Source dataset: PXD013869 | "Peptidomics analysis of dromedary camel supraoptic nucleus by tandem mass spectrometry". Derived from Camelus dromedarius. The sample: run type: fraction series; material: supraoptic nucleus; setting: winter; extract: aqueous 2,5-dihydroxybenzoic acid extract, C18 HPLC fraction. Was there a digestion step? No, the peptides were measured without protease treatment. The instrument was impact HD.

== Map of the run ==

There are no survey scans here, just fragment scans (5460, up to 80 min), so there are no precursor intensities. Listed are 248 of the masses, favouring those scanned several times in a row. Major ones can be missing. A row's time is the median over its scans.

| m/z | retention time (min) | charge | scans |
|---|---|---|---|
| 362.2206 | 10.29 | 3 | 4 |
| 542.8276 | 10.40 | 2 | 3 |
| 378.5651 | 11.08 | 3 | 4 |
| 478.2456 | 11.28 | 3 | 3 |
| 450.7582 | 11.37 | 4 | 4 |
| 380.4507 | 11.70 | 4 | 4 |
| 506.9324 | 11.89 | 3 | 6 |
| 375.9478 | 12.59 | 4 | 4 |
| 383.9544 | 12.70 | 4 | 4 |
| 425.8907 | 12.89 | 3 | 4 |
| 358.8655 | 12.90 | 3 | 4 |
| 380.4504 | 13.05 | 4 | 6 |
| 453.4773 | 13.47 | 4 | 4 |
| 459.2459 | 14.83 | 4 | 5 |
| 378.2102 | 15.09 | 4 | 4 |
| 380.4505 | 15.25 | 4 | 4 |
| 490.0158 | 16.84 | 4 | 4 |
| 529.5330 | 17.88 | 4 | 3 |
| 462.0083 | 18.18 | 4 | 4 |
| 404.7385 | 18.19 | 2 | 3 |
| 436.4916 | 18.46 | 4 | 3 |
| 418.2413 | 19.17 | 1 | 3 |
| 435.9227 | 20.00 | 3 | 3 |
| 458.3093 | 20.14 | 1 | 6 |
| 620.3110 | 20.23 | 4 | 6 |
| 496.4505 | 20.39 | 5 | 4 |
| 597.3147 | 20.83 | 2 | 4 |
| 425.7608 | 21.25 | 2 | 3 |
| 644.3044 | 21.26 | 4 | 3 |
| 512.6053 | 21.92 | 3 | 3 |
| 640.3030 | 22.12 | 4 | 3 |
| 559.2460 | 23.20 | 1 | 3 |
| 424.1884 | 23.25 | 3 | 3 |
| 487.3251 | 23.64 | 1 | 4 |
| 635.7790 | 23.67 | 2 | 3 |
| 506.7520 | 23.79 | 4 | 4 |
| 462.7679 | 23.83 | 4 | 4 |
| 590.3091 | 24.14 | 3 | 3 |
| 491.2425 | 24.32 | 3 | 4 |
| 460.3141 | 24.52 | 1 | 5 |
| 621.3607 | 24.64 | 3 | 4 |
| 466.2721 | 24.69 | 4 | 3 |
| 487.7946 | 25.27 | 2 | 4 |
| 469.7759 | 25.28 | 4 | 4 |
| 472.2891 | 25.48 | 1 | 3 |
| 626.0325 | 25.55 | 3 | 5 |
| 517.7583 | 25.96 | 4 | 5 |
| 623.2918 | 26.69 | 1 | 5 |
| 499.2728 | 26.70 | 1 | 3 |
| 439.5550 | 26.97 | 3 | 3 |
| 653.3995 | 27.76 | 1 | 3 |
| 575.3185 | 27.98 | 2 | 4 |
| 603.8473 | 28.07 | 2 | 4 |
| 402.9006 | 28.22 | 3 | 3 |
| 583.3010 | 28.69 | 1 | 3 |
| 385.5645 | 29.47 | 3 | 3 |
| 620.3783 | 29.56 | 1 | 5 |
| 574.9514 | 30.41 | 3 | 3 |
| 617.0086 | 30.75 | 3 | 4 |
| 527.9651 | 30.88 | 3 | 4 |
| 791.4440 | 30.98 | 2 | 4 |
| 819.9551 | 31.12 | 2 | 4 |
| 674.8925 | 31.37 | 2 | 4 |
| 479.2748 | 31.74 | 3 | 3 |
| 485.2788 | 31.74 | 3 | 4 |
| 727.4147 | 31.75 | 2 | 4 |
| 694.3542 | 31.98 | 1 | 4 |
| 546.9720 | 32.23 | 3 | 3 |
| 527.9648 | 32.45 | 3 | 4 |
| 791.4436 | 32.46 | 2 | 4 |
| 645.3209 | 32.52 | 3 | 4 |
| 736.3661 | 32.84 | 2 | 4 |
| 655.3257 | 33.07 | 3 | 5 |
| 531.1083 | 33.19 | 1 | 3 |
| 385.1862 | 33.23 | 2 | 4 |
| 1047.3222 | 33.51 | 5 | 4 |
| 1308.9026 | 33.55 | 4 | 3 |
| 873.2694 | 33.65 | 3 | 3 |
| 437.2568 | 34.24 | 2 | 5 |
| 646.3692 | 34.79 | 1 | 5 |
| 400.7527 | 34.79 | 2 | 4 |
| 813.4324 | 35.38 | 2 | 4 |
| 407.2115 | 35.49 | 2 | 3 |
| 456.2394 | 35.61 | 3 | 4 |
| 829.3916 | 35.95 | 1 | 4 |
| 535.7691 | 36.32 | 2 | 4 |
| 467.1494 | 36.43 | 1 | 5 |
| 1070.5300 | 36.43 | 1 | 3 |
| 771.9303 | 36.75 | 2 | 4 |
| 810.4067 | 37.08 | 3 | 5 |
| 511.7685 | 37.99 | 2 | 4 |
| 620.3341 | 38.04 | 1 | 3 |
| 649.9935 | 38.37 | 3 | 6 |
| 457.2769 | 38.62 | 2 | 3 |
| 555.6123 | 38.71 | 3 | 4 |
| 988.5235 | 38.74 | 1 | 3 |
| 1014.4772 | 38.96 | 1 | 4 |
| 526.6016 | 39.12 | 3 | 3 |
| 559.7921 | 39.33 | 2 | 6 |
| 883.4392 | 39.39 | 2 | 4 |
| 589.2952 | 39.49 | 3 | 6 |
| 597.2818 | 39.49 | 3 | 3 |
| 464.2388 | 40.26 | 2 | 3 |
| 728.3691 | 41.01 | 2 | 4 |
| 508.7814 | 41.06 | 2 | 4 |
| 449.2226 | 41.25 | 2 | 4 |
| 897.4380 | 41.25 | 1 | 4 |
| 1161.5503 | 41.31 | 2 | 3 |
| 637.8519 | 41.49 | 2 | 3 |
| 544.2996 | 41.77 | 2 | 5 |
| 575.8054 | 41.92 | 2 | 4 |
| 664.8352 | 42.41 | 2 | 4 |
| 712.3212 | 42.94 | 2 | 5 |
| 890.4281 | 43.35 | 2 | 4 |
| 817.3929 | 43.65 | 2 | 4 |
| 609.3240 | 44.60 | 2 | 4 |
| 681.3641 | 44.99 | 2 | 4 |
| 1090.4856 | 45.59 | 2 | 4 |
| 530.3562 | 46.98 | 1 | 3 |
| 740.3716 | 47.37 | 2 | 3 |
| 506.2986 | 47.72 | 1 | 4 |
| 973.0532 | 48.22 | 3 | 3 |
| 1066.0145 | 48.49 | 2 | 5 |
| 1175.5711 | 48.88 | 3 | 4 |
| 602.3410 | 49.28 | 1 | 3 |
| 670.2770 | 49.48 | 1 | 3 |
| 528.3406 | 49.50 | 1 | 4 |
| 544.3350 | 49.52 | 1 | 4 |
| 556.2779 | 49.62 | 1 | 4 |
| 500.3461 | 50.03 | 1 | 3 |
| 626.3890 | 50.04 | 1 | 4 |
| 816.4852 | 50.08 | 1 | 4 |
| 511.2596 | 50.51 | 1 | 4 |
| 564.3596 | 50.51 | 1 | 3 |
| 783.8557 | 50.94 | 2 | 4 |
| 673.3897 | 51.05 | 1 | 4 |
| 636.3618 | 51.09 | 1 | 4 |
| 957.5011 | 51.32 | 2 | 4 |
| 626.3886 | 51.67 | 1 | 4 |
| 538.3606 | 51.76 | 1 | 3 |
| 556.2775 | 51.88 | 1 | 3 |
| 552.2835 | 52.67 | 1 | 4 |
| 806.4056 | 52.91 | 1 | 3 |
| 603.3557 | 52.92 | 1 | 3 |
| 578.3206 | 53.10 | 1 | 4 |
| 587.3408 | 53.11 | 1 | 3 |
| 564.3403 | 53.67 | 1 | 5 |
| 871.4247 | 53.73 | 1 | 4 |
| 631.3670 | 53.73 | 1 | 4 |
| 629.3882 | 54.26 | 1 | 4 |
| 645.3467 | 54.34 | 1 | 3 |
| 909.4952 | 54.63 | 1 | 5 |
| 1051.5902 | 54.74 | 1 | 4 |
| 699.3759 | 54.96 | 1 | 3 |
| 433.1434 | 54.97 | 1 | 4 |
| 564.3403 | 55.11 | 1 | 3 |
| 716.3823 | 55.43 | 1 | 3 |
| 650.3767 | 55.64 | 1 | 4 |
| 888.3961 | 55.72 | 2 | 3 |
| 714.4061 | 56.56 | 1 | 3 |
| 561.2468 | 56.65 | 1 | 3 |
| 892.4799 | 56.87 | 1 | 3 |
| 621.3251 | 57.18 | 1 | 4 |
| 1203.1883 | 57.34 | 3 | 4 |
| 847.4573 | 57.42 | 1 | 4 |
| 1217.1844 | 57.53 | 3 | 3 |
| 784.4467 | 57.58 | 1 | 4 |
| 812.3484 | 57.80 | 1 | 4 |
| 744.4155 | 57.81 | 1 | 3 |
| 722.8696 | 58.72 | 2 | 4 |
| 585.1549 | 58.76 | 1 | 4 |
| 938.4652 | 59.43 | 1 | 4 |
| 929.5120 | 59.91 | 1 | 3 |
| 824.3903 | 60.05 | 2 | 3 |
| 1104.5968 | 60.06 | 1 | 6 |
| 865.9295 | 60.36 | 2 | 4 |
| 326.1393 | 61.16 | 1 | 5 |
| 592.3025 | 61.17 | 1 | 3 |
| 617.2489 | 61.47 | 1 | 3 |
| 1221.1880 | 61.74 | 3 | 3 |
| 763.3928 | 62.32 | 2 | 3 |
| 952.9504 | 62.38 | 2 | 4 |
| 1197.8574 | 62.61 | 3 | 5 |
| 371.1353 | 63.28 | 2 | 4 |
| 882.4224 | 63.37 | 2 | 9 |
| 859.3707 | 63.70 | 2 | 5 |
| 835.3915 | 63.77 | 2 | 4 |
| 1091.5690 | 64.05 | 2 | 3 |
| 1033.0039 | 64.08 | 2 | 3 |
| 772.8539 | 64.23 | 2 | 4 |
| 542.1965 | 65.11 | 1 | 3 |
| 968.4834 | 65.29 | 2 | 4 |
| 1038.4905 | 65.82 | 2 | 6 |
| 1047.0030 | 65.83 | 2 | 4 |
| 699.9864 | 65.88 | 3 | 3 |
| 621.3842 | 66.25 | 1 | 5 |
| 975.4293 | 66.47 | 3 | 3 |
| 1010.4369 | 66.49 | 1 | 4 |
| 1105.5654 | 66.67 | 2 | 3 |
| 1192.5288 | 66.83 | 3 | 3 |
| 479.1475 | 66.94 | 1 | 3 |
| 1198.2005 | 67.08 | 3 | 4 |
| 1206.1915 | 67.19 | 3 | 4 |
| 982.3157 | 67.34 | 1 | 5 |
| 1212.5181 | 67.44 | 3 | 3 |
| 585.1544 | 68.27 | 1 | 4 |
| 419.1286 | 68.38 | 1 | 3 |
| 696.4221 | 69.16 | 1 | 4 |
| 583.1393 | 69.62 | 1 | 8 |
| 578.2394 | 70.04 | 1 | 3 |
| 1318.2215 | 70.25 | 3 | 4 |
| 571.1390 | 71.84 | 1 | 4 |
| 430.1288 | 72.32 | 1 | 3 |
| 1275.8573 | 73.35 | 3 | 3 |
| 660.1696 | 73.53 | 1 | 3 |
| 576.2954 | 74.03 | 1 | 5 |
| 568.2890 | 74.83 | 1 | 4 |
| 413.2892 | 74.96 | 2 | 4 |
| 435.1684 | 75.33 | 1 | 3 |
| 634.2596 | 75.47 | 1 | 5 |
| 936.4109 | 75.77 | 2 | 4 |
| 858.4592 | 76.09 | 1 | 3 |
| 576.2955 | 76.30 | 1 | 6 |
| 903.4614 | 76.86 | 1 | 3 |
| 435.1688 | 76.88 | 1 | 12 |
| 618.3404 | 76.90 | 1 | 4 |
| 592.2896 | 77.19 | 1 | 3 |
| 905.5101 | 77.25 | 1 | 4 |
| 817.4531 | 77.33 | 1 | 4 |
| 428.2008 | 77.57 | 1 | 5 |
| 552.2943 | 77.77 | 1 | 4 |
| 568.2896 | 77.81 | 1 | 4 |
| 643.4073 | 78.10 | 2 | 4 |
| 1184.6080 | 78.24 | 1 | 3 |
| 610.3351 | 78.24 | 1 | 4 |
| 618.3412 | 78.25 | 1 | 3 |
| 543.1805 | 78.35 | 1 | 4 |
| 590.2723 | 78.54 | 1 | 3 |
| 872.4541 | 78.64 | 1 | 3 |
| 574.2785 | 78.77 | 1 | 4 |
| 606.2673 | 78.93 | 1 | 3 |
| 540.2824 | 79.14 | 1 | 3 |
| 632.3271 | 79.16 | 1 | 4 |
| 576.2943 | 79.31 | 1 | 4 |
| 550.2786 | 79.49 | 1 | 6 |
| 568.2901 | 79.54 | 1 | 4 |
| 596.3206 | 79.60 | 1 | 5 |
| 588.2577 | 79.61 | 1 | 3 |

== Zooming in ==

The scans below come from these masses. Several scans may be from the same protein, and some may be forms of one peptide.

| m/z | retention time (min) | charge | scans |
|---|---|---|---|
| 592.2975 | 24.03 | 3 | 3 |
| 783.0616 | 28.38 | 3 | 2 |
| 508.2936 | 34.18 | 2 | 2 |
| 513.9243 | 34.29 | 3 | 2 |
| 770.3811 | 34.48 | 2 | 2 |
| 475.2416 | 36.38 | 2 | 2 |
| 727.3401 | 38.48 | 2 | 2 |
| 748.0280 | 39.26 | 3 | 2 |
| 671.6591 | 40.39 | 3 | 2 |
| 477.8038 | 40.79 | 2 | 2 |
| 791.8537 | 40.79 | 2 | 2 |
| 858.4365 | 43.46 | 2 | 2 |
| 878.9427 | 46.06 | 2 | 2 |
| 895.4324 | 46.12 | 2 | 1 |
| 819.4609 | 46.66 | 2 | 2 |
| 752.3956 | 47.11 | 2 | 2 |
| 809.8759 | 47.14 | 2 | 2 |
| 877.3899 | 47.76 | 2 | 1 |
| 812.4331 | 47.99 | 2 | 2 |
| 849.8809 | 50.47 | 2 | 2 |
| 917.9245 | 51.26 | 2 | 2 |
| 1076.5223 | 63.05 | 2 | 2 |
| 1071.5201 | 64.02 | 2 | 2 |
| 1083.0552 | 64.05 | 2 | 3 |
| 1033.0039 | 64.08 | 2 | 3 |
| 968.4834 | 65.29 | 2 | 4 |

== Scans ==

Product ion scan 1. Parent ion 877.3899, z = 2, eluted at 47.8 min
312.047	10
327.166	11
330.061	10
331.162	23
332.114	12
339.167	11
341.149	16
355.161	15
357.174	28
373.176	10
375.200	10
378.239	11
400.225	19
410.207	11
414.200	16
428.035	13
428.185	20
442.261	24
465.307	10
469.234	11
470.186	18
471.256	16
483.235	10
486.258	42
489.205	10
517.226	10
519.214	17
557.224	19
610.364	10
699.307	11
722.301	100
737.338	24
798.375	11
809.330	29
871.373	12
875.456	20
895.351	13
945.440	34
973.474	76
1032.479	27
Interpretation: PNRDSEVFSPGADESF (strong, 90%)
From: Ankyrin-2 (Ankyrin-2, A0A5N4EHI5)
Assignments: [(722.301, "y7"), (809.330, "y8"), (483.235, "b4"), (699.307, "b6"), (798.375, "b7"), (945.440, "b8"), (1032.479, "b9"), (341.149, "internal PGAD"), (470.186, "internal PGADE"), (557.224, "internal PGADES")]

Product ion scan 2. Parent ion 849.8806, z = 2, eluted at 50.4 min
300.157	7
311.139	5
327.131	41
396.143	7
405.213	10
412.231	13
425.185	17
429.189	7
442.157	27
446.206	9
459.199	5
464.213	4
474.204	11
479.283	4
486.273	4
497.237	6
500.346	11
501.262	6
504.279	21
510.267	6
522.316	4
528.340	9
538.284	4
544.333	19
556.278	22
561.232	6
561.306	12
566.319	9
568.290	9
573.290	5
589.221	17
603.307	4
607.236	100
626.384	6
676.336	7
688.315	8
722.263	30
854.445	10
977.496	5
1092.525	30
Interpretation: FEKVGDTSLDPNDFD (very strong, 99%)
From: Methyl-CpG-binding protein 2 (Cadr_000002477, A0A5N4C3T9)
Assignments: [(396.143, "y3"), (607.236, "y5"), (722.263, "y6"), (405.213, "b3"), (504.279, "b4"), (561.306, "b5"), (676.336, "b6"), (977.496, "b9"), (1092.525, "b10"), (589.221, "y5-H2O"), (486.273, "b4-H2O"), (327.131, "internal DPN"), (442.157, "internal DPND")]

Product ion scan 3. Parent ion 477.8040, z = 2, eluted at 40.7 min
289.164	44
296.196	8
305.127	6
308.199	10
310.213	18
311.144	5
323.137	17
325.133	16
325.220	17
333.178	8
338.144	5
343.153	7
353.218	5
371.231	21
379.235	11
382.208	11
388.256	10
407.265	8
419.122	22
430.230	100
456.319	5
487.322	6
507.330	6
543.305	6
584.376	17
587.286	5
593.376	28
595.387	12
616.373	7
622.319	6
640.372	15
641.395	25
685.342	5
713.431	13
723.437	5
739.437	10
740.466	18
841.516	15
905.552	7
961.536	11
Interpretation: ITVGPVQKL (very strong, 99%)
From: Coatomer subunit beta (Cadr_000014901, A0A5N4DN71)
Assignments: [(388.256, "y3"), (487.322, "y4"), (584.376, "y5"), (641.395, "y6"), (740.466, "y7"), (841.516, "y8"), (371.231, "b4"), (723.437, "y7-NH3"), (296.196, "b3-H2O"), (353.218, "b4-H2O"), (382.208, "internal GPVQ")]

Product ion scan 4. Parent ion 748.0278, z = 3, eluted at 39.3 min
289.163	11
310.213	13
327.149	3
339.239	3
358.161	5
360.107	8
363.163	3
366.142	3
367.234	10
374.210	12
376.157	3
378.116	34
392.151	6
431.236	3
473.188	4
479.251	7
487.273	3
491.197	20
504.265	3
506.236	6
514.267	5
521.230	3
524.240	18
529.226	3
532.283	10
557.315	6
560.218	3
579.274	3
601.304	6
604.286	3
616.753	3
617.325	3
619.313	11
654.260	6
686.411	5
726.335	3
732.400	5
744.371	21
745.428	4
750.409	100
Interpretation: LPVGPPKSDDSPNRQYLDED (strong, 90%)
From: Secretogranin-2 (Cadr_000007419, A0A5N4E709)
Assignments: [(378.116, "y3"), (491.197, "y4"), (654.260, "y5"), (310.213, "b3"), (367.234, "b4"), (360.107, "y3-H2O"), (473.188, "y4-H2O"), (339.239, "a4"), (358.161, "internal LDE")]

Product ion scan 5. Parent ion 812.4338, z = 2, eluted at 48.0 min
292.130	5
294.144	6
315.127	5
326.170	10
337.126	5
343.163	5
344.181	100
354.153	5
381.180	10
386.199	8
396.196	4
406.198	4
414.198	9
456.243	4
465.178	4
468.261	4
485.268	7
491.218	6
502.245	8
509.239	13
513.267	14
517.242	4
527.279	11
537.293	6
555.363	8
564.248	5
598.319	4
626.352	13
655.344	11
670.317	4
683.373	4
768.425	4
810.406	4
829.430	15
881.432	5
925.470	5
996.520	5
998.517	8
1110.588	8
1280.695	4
Interpretation: VAGDAVLGPKDVSAPEV (strong, 90%)
From: Neurosecretory protein VGF (Cadr_000023696, A0A5N4CWL0)
Assignments: [(344.181, "y3"), (502.245, "y5"), (998.517, "y10"), (343.163, "b4"), (414.198, "b5"), (513.267, "b6"), (626.352, "b7"), (683.373, "b8"), (1280.695, "b14"), (326.170, "y3-H2O"), (527.279, "internal PKDVS"), (598.319, "internal PKDVSA")]

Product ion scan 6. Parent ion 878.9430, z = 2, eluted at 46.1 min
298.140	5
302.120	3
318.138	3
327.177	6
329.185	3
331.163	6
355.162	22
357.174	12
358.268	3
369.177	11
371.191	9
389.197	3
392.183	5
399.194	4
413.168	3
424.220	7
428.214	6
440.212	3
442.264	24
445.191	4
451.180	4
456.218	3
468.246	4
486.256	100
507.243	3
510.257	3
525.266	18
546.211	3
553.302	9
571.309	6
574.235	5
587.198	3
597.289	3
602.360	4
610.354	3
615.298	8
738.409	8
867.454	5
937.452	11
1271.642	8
Interpretation: LKEAPAQEQFEPEQL (very strong, 99%)
From: G protein-regulated inducer of neurite outgrowth 3 (Cadr_000002025, A0A5N4EF95)
Assignments: [(389.197, "y3"), (486.256, "y4"), (615.298, "y5"), (442.264, "b4"), (610.354, "b6"), (738.409, "b7"), (867.454, "b8"), (1271.642, "b11"), (371.191, "y3-H2O"), (468.246, "y4-H2O"), (597.289, "y5-H2O"), (298.140, "internal EAP"), (355.162, "internal PEQ"), (369.177, "internal EAPA")]

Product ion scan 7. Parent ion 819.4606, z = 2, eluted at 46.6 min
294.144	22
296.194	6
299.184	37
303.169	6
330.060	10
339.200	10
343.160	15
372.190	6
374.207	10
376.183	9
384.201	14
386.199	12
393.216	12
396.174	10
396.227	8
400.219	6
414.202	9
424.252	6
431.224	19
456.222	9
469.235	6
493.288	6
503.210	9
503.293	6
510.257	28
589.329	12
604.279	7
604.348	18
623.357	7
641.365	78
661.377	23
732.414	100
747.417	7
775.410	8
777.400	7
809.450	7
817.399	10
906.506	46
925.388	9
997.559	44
Interpretation: RAAPPPAAPPAPLGAGNL (very strong, 99%)
From: AP-2 complex subunit alpha (Cadr_000012047, A0A5N4DQF3)
Assignments: [(303.169, "y3"), (374.207, "y4"), (431.224, "y5"), (641.365, "y7"), (809.450, "y9"), (906.506, "y10"), (299.184, "b3"), (493.288, "b5"), (661.377, "b7"), (732.414, "b8"), (997.559, "b11"), (604.348, "b13 2+"), (414.202, "y5-NH3"), (339.200, "internal APLG"), (396.227, "internal PLGAG")]

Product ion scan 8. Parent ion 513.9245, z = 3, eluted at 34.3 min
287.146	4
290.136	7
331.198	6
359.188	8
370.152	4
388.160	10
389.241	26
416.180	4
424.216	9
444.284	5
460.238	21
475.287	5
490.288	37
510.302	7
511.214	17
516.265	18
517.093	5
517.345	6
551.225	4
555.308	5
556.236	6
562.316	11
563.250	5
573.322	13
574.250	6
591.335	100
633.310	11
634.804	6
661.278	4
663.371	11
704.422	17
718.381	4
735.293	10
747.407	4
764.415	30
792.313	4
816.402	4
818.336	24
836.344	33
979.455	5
Interpretation: FDKDGDGTITTKEL (strong, 90%)
From: Calmodulin-2 B (Cadr_000006347, A0A5N4E0R4)
Assignments: [(389.241, "y3"), (490.288, "y4"), (591.335, "y5"), (704.422, "y6"), (563.250, "b5"), (735.293, "b7"), (836.344, "b8"), (573.322, "y5-H2O"), (818.336, "b8-H2O"), (331.198, "internal TTK"), (416.180, "internal DKDG"), (444.284, "internal ITTK"), (460.238, "internal TTKE")]

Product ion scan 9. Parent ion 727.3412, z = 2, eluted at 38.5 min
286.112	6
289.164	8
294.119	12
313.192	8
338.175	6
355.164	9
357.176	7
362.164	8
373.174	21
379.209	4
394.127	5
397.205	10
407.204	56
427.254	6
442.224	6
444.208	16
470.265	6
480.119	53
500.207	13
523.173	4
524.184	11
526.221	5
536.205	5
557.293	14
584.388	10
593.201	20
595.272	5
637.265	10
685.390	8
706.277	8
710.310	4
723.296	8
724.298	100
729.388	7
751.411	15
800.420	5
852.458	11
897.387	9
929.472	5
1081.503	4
Interpretation: DKEALKDEYDDL (very strong, 99%)
From: Membrane-associated progesterone receptor component 1 (Cadr_000002810, A0A5N4C4B5)
Assignments: [(897.387, "y7"), (1081.503, "y9"), (373.174, "b3"), (444.208, "b4"), (557.293, "b5"), (685.390, "b6"), (800.420, "b7"), (929.472, "b8"), (355.164, "b3-H2O"), (595.272, "b10-H2O 2+")]

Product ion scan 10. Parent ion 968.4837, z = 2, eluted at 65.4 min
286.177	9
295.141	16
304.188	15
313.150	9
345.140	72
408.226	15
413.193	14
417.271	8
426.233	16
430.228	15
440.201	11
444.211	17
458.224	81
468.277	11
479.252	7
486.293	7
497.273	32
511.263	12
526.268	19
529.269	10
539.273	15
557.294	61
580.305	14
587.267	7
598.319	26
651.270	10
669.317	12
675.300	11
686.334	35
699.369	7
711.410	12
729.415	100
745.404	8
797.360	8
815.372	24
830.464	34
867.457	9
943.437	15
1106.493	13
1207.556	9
Interpretation: TNEIVEEQYTPQSLATL (very strong, 99%)
From: Secretogranin-2 (Cadr_000007419, A0A5N4E709)
Assignments: [(304.188, "y3"), (417.271, "y4"), (729.415, "y7"), (830.464, "y8"), (345.140, "b3"), (458.224, "b4"), (557.294, "b5"), (686.334, "b6"), (815.372, "b7"), (943.437, "b8"), (1106.493, "b9"), (1207.556, "b10"), (286.177, "y3-H2O"), (486.293, "y5-H2O"), (711.410, "y7-H2O"), (669.317, "b6-NH3"), (797.360, "b7-H2O"), (430.228, "a4"), (295.141, "internal PQS-H2O"), (313.150, "internal PQS"), (426.233, "internal PQSL"), (497.273, "internal PQSLA"), (598.319, "internal PQSLAT")]

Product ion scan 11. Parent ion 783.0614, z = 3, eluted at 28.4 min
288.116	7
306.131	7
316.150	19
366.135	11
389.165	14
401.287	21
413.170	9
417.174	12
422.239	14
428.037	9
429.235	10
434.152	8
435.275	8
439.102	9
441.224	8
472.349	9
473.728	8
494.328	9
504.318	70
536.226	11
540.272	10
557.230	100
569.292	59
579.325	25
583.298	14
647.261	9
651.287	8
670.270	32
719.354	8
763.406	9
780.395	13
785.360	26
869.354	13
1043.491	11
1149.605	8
Interpretation: SEVLEKQNDQAKLKAETEEAS (strong, 90%)
From: Chromogranin-A (Cadr_000006373, A0A5N4E085)
Assignments: [(306.131, "y3"), (536.226, "y5"), (316.150, "b3"), (429.235, "b4"), (1043.491, "b9"), (288.116, "y3-H2O"), (647.261, "y6-H2O"), (540.272, "b5-H2O")]

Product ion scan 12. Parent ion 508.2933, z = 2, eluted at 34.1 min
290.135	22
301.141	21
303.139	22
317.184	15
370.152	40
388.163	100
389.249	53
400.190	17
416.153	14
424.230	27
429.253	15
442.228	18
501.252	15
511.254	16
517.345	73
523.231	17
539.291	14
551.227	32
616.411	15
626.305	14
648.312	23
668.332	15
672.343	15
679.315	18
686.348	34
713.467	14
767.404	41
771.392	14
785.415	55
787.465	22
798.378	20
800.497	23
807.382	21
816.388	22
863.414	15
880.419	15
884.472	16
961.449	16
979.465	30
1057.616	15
Interpretation: LDNGAKSVVL (strong, 90%)
From: Phosphoglycerate kinase (Cadr_000003108, A0A5N4C286)
Assignments: [(616.411, "y6"), (787.465, "y8"), (400.190, "b4"), (686.348, "b7"), (785.415, "b8"), (884.472, "b9"), (668.332, "b7-H2O"), (767.404, "b8-H2O")]

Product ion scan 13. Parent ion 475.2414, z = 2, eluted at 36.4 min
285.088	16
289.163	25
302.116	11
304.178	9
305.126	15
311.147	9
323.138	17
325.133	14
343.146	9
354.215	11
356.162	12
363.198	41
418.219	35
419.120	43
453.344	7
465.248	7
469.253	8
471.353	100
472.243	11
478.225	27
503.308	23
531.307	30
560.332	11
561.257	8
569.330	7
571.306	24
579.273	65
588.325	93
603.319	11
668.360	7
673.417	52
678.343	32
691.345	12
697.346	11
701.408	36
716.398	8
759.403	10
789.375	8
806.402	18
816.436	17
Interpretation: FRNIGLDD (very strong, 98%)
From: Phosphoribosyl pyrophosphate synthase-associated protein 2 (Cadr_000018481, A0A5N4D3J9)
Assignments: [(304.178, "b2"), (418.219, "b3"), (531.307, "b4"), (588.325, "b5"), (701.408, "b6"), (816.436, "b7"), (503.308, "a4"), (560.332, "a5"), (673.417, "a6")]

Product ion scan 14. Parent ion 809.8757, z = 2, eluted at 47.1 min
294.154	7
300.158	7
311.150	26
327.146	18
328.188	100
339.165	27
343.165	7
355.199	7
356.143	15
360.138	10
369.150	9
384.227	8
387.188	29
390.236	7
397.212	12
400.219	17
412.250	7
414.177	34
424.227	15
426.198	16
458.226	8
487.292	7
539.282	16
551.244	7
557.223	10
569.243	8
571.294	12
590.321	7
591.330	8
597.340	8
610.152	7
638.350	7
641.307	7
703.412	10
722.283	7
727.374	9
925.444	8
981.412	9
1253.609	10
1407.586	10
Interpretation: IVDPNVDEHSVMTY (strong, 90%)
From: Filamin-C (Filamin-C, A0A5N4E047)
Assignments: [(414.177, "y3"), (981.412, "y8"), (328.188, "b3"), (539.282, "b5"), (638.350, "b6"), (426.198, "internal VDPN")]

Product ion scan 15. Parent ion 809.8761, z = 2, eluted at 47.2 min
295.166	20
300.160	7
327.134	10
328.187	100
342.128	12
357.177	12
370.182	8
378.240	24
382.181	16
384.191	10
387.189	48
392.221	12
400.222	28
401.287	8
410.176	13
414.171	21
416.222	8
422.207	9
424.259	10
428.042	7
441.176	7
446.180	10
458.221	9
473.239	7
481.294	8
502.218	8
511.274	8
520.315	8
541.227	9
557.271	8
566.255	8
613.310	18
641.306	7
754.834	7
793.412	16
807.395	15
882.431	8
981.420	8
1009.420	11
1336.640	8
Interpretation: IVDPNVDEHSVMTY (strong, 90%)
From: Filamin-C (Filamin-C, A0A5N4E047)
Assignments: [(414.171, "y3"), (328.187, "b3"), (882.431, "b8"), (1336.640, "b12")]

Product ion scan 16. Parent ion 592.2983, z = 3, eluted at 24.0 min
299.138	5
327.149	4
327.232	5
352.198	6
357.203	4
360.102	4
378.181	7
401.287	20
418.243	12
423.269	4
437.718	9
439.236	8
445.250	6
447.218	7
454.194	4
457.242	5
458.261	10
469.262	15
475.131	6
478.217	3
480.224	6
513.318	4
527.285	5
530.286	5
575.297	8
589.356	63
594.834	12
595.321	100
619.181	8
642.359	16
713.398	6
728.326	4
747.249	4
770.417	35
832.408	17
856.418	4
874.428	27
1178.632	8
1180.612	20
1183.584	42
Interpretation: RAALTEAGMPERTEDK (strong, 90%)
From: (E3-independent) E2 ubiquitin-conjugating enzyme (Cadr_000019852, A0A5N4D3N5)
Assignments: [(874.428, "y7"), (437.718, "y7 2+"), (513.318, "b5"), (642.359, "b6"), (713.398, "b7"), (357.203, "b7 2+"), (770.417, "b8"), (856.418, "y7-H2O")]

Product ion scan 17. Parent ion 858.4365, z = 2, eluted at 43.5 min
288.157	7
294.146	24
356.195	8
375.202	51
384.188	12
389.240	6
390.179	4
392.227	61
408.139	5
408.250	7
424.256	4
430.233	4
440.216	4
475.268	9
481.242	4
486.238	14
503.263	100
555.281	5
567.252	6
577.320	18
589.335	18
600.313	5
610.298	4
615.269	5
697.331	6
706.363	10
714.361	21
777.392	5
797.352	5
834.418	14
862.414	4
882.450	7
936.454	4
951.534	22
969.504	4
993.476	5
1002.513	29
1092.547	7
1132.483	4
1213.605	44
Interpretation: FLNQPNPAGAETSEKL (very strong, 99%)
From: Secretogranin-1 (Cadr_000021421, A0A5N4CV86)
Assignments: [(389.240, "y3"), (577.320, "y5"), (706.363, "y6"), (777.392, "y7"), (834.418, "y8"), (1002.513, "y10"), (1213.605, "y12"), (375.202, "b3"), (503.263, "b4"), (600.313, "b5"), (714.361, "b6"), (882.450, "b8"), (486.238, "b4-NH3"), (697.331, "b6-NH3"), (993.476, "b10-NH3"), (475.268, "a4"), (356.195, "internal LNQ")]

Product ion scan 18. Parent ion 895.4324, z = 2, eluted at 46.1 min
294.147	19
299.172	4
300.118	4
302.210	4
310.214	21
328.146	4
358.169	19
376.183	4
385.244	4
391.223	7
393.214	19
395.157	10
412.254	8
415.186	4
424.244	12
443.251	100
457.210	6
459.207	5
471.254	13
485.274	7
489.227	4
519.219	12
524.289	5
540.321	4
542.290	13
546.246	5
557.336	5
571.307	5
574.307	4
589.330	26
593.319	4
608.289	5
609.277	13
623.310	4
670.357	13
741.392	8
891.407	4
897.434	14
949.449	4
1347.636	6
Interpretation: SRRAMWVGWGGGGAGLDG (very weak, 15%); MVEAGARNENFQPLVD (very weak, 15%)
Assignments (top candidate): [(489.227, "y6"), (546.246, "y7")]

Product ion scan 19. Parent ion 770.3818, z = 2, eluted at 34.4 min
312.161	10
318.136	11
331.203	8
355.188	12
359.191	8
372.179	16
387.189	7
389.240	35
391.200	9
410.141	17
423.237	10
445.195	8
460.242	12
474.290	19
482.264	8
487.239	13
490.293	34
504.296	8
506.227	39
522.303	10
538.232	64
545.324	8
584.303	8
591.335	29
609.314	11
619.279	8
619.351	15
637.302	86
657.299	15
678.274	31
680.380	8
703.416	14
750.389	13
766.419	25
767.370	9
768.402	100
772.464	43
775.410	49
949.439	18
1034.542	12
Same neutral mass as scan 8, at another charge and at about the same time. The peaks in common include that scan's y3, y4 and y5.
Interpretation: FDKDGDGTITTKEL (strong, 90%)
From: Calmodulin-2 B (Cadr_000006347, A0A5N4E0R4)
Assignments: [(389.240, "y3"), (490.293, "y4"), (591.335, "y5"), (1034.542, "y10"), (391.200, "b3"), (506.227, "b4"), (678.274, "b6"), (949.439, "b9"), (423.237, "y8-NH3 2+"), (387.189, "internal DGTI"), (460.242, "internal TTKE")]

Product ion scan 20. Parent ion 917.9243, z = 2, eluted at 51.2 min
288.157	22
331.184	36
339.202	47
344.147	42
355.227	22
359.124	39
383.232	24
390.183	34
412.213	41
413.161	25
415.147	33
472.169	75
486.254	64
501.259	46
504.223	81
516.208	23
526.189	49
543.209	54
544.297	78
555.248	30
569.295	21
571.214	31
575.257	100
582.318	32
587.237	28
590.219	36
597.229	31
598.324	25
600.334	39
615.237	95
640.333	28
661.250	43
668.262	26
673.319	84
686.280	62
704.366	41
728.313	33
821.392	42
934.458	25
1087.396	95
Interpretation: GGEDGGAAAQSLFVANHAY (strong, 90%)
From: Fructose-bisphosphate aldolase (Cadr_000019375, A0A5N4D5Z5)
Assignments: [(390.183, "y3"), (504.223, "y4"), (575.257, "y5"), (821.392, "y7"), (359.124, "b4"), (615.237, "b8"), (686.280, "b9"), (673.319, "y13-NH3 2+"), (526.189, "b7-H2O"), (597.229, "b8-H2O"), (668.262, "b9-H2O")]

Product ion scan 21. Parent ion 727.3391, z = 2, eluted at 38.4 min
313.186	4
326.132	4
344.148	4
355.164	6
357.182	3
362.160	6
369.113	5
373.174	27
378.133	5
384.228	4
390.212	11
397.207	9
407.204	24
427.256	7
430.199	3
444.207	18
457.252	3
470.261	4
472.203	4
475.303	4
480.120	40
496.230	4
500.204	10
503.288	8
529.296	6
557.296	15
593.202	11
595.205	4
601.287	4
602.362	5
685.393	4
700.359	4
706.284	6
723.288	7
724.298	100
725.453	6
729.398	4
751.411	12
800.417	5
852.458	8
The same precursor as scan 9 and at about the same time. Shared peaks include scan 9's b3, b4, b5, b6 and b7.
Interpretation: DKEALKDEYDDL (very strong, 99%)
From: Membrane-associated progesterone receptor component 1 (Cadr_000002810, A0A5N4C4B5)
Assignments: [(362.160, "y3"), (373.174, "b3"), (444.207, "b4"), (557.296, "b5"), (685.393, "b6"), (800.417, "b7"), (344.148, "y3-H2O"), (355.164, "b3-H2O")]

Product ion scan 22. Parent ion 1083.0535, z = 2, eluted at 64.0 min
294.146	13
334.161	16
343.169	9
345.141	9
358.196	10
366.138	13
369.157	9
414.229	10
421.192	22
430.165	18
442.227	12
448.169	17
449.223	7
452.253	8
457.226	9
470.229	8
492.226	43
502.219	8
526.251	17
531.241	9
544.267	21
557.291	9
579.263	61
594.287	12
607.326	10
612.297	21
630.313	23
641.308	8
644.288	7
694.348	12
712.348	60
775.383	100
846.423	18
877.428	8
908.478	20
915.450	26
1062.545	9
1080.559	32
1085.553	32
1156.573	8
Interpretation: LDLDSPAPVTAPAAAPVSASSDL (very strong, 99%)
From: Adaptin ear-binding coat-associated protein 1 (Cadr_000029325, A0A5N4C5Q2)
Assignments: [(334.161, "y3"), (421.192, "y4"), (492.226, "y5"), (579.263, "y6"), (775.383, "y8"), (846.423, "y9"), (1085.553, "y12"), (1156.573, "y13"), (457.226, "b4"), (544.267, "b5"), (641.308, "b6"), (712.348, "b7"), (908.478, "b9"), (1080.559, "b11"), (526.251, "b5-H2O"), (694.348, "b7-H2O"), (1062.545, "b11-H2O"), (442.227, "internal PVSAS")]

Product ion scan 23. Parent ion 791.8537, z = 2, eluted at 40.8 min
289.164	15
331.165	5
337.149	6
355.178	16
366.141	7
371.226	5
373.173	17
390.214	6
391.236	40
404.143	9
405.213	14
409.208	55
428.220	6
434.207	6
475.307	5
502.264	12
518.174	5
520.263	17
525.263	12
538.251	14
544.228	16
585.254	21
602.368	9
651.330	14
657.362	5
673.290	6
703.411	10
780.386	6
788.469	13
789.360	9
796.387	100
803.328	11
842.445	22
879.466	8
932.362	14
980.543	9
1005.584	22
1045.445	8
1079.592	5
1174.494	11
Interpretation: ATEQNWDSLEIYD-[Amidated] (strong, 90%)
From: CUB and sushi domain-containing protein 1 (Cadr_000026688, A0A5N4CFG9)
Assignments: [(409.208, "y3"), (538.251, "y4"), (651.330, "y5"), (544.228, "b5"), (932.362, "b8"), (1045.445, "b9"), (1174.494, "b10")]

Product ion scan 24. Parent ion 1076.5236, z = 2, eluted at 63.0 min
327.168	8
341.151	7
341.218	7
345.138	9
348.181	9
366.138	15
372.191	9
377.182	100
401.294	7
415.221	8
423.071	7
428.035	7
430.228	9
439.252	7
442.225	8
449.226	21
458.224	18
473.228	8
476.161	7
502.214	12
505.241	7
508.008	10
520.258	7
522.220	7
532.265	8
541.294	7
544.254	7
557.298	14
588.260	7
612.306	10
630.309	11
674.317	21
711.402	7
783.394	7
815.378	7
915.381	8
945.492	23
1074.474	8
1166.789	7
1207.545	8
Compared with scan 10, this peptide measures about 216.08 Da heavier. The peaks in common include that scan's b3, b4, b5, b7 and b10. Moved by the same mass: scan 10's y3 to 520.258 (y5 here), y7 to 945.492 (y9 here).
Interpretation: TNEIVEEQYTPQSLATLES (strong, 90%)
From: Secretogranin-2 (Cadr_000007419, A0A5N4E709)
Assignments: [(348.181, "y3"), (449.226, "y4"), (520.258, "y5"), (945.492, "y9"), (345.138, "b3"), (458.224, "b4"), (557.298, "b5"), (815.378, "b7"), (1207.545, "b10"), (430.228, "a4"), (327.168, "internal TPQ"), (415.221, "internal ATLE"), (522.220, "internal EQYT")]

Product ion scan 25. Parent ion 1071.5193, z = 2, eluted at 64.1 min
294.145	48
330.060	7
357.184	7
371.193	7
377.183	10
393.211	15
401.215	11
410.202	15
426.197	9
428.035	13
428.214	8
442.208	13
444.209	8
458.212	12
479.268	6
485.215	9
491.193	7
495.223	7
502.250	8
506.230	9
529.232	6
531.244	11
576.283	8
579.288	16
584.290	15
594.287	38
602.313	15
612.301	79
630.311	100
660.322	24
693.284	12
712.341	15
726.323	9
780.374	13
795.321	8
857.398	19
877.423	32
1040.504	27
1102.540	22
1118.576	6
Interpretation: STAPSSVPNQAPQPSNWVQF (very strong, 99%)
From: Adaptin ear-binding coat-associated protein 1 (Cadr_000029325, A0A5N4C5Q2)
Assignments: [(294.145, "y2"), (393.211, "y3"), (579.288, "y4"), (780.374, "y6"), (877.423, "y7"), (1102.540, "y9"), (357.184, "b4"), (444.209, "b5"), (531.244, "b6"), (630.311, "b7"), (1040.504, "b11"), (426.197, "b5-H2O"), (612.301, "b7-H2O"), (602.313, "a7"), (371.193, "internal PSSV"), (410.202, "internal PQPS"), (485.215, "internal PSNW"), (712.341, "internal PSNWVQ")]

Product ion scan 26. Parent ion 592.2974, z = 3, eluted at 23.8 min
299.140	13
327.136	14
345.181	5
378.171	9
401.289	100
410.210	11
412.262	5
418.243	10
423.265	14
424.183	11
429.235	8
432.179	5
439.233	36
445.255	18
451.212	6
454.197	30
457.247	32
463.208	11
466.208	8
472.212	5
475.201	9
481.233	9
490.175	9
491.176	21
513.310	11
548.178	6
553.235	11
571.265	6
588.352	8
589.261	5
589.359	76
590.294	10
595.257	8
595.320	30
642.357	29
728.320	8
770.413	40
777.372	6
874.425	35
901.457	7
Same precursor as scan 16 and at about the same time. Recurring here: scan 16's b5, b6, b8 and y7.
Interpretation: RAALTEAGMPERTEDK (strong, 90%)
From: (E3-independent) E2 ubiquitin-conjugating enzyme (Cadr_000019852, A0A5N4D3N5)
Assignments: [(777.372, "y6"), (874.425, "y7"), (412.262, "b4"), (513.310, "b5"), (642.357, "b6"), (770.413, "b8"), (901.457, "b9"), (475.201, "y4-NH3"), (728.320, "internal PERTED")]

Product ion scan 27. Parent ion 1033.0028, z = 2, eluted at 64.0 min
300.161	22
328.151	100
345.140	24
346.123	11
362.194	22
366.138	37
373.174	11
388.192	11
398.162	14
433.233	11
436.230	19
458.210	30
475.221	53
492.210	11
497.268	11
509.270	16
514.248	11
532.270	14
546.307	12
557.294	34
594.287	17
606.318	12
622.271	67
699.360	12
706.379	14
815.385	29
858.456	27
Relative to scan 24, the neutral mass is about 87.04 Da lighter. The peaks in common include scan 24's b3, b5 and b7. Shifted by that mass: scan 24's y4 to 362.194 (y3 here), y9 to 858.456 (y8 here).
Interpretation: TNEIVEEQYTPQSLATLE (strong, 90%)
From: Secretogranin-2 (Cadr_000007419, A0A5N4E709)
Assignments: [(362.194, "y3"), (433.233, "y4"), (546.307, "y5"), (858.456, "y8"), (345.140, "b3"), (557.294, "b5"), (815.385, "b7")]

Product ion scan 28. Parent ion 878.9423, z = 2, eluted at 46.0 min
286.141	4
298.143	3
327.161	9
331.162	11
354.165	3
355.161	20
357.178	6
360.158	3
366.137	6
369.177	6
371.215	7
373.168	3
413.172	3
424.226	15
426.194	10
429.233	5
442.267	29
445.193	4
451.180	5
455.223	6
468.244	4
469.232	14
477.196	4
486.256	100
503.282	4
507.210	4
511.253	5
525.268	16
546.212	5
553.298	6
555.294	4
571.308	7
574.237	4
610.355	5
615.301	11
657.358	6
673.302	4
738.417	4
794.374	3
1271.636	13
Same precursor as scan 6 and at about the same time. The peaks in common include that scan's b4, b6, b7, b11, y4 and y5.
Interpretation: LKEAPAQEQFEPEQL (strong, 90%)
From: G protein-regulated inducer of neurite outgrowth 3 (Cadr_000002025, A0A5N4EF95)
Assignments: [(486.256, "y4"), (615.301, "y5"), (442.267, "b4"), (610.355, "b6"), (738.417, "b7"), (1271.636, "b11"), (468.244, "y4-H2O"), (469.232, "y4-NH3"), (298.143, "internal EAP"), (355.161, "internal PEQ"), (369.177, "internal EAPA")]

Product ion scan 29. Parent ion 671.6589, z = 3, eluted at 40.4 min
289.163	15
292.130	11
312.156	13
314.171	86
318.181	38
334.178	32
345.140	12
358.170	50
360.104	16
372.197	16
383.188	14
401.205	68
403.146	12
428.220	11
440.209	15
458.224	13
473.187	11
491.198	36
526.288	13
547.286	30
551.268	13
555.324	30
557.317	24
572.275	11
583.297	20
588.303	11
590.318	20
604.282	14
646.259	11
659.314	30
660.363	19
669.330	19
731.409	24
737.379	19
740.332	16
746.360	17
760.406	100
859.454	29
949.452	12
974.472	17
Interpretation: AEISGNYSKGGPDFSNLEK (strong, 90%)
From: NudC domain-containing protein 2 (Cadr_000025692, A0A5N4CKL3)
Assignments: [(590.318, "y5"), (737.379, "y6"), (949.452, "y8"), (314.171, "b3"), (401.205, "b4"), (458.224, "b5"), (572.275, "b6"), (383.188, "b4-H2O"), (440.209, "b5-H2O")]

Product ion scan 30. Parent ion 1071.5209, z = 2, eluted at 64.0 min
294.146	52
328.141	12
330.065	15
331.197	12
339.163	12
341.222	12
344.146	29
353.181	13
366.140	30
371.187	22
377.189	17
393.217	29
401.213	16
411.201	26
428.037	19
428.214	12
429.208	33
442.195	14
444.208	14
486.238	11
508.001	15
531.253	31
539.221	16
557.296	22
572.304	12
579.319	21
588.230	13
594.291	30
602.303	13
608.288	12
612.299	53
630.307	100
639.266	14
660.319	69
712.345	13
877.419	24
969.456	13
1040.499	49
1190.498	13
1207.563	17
The same precursor as scan 25 and at about the same time. Shared peaks include scan 25's b5, b7, b11, y2, y3 and y7.
Interpretation: STAPSSVPNQAPQPSNWVQF (strong, 90%)
From: Adaptin ear-binding coat-associated protein 1 (Cadr_000029325, A0A5N4C5Q2)
Assignments: [(294.146, "y2"), (393.217, "y3"), (877.419, "y7"), (444.208, "b5"), (630.307, "b7"), (969.456, "b10"), (1040.499, "b11"), (339.163, "b4-H2O"), (612.299, "b7-H2O"), (411.201, "internal PNQA"), (712.345, "internal PSNWVQ")]

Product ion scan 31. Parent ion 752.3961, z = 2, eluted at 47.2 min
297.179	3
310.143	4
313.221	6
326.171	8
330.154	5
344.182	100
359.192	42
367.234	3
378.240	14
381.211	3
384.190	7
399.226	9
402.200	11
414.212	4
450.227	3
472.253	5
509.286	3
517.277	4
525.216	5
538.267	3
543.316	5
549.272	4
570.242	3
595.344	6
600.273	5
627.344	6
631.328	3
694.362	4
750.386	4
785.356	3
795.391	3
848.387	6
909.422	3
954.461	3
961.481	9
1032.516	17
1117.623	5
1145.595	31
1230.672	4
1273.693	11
Interpretation: [Acetyl]-ANSERTFIAIKPD (very strong, 98%)
From: Nucleoside diphosphate kinase (Cadr_000019054, A0A5N4D1X8)
Assignments: [(359.192, "y3"), (543.316, "y5"), (595.344, "y10 2+"), (600.273, "b5"), (848.387, "b7"), (961.481, "b8"), (1032.516, "b9"), (1145.595, "b10"), (1273.693, "b11")]

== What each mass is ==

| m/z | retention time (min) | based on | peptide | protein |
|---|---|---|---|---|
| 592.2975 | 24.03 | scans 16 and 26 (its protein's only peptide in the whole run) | RAALTEAGMPERTEDK | (E3-independent) E2 ubiquitin-conjugating enzyme (A0A5N4D3N5) (rests on one peptide) |
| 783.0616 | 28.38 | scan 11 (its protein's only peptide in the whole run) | SEVLEKQNDQAKLKAETEEAS | Chromogranin-A (A0A5N4E085) (rests on one peptide) |
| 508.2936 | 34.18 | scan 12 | LDNGAKSVVL | Phosphoglycerate kinase (A0A5N4C286) |
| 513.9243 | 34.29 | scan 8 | FDKDGDGTITTKEL | Calmodulin-2 B (A0A5N4E0R4) |
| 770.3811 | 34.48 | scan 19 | FDKDGDGTITTKEL | Calmodulin-2 B (A0A5N4E0R4) |
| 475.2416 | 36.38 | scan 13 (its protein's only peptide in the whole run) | FRNIGLDD | Phosphoribosyl pyrophosphate synthase-associated protein 2 (A0A5N4D3J9) (rests on one peptide) |
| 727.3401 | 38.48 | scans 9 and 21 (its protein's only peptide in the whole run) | DKEALKDEYDDL | Membrane-associated progesterone receptor component 1 (A0A5N4C4B5) (rests on one peptide) |
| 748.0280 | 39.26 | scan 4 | LPVGPPKSDDSPNRQYLDED | Secretogranin-2 (A0A5N4E709) |
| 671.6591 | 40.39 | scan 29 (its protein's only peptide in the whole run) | AEISGNYSKGGPDFSNLEK | NudC domain-containing protein 2 (A0A5N4CKL3) (rests on one peptide) |
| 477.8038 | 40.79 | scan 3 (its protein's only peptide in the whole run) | ITVGPVQKL | Coatomer subunit beta (A0A5N4DN71) (rests on one peptide) |
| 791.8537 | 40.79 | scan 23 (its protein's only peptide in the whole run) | ATEQNWDSLEIYD-[Amidated] | CUB and sushi domain-containing protein 1 (A0A5N4CFG9) (rests on one peptide) |
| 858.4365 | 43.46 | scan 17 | FLNQPNPAGAETSEKL | Secretogranin-1 (A0A5N4CV86) |
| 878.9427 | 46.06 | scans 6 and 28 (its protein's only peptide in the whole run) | LKEAPAQEQFEPEQL | G protein-regulated inducer of neurite outgrowth 3 (A0A5N4EF95) (rests on one peptide) |
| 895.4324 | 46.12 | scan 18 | SRRAMWVGWGGGGAGLDG (only a guess) | - |
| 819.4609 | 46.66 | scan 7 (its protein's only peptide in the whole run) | RAAPPPAAPPAPLGAGNL | AP-2 complex subunit alpha (A0A5N4DQF3) (rests on one peptide) |
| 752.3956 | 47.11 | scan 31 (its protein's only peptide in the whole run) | [Acetyl]-ANSERTFIAIKPD | Nucleoside diphosphate kinase (A0A5N4D1X8) (rests on one peptide) |
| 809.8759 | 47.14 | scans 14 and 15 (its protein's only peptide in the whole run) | IVDPNVDEHSVMTY | Filamin-C (rests on one peptide) |
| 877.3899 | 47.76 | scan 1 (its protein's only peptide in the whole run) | PNRDSEVFSPGADESF | Ankyrin-2 (rests on one peptide) |
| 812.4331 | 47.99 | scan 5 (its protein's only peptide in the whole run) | VAGDAVLGPKDVSAPEV | Neurosecretory protein VGF (A0A5N4CWL0) (rests on one peptide) |
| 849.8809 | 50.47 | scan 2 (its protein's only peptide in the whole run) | FEKVGDTSLDPNDFD | Methyl-CpG-binding protein 2 (A0A5N4C3T9) (rests on one peptide) |
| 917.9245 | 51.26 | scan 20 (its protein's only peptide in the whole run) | GGEDGGAAAQSLFVANHAY | Fructose-bisphosphate aldolase (A0A5N4D5Z5) (rests on one peptide) |
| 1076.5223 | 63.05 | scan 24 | TNEIVEEQYTPQSLATLES | Secretogranin-2 (A0A5N4E709) |
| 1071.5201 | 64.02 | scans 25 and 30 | STAPSSVPNQAPQPSNWVQF | Adaptin ear-binding coat-associated protein 1 (A0A5N4C5Q2) |
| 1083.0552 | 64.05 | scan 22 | LDLDSPAPVTAPAAAPVSASSDL | Adaptin ear-binding coat-associated protein 1 (A0A5N4C5Q2) |
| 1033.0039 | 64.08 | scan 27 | TNEIVEEQYTPQSLATLE | Secretogranin-2 (A0A5N4E709) |
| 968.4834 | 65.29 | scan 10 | TNEIVEEQYTPQSLATL | Secretogranin-2 (A0A5N4E709) |

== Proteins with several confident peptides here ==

- Scans 4, 10, 24 and 27: 4 peptides of Secretogranin-2 (Cadr_000007419, A0A5N4E709). These scans cover residues 184-202 and 571-590 of its 619 residues.
- Scans 22, 25 and 30: 2 peptides of Adaptin ear-binding coat-associated protein 1 (Cadr_000029325, A0A5N4C5Q2). These scans cover residues 229-251 and 256-275 of its 275 residues.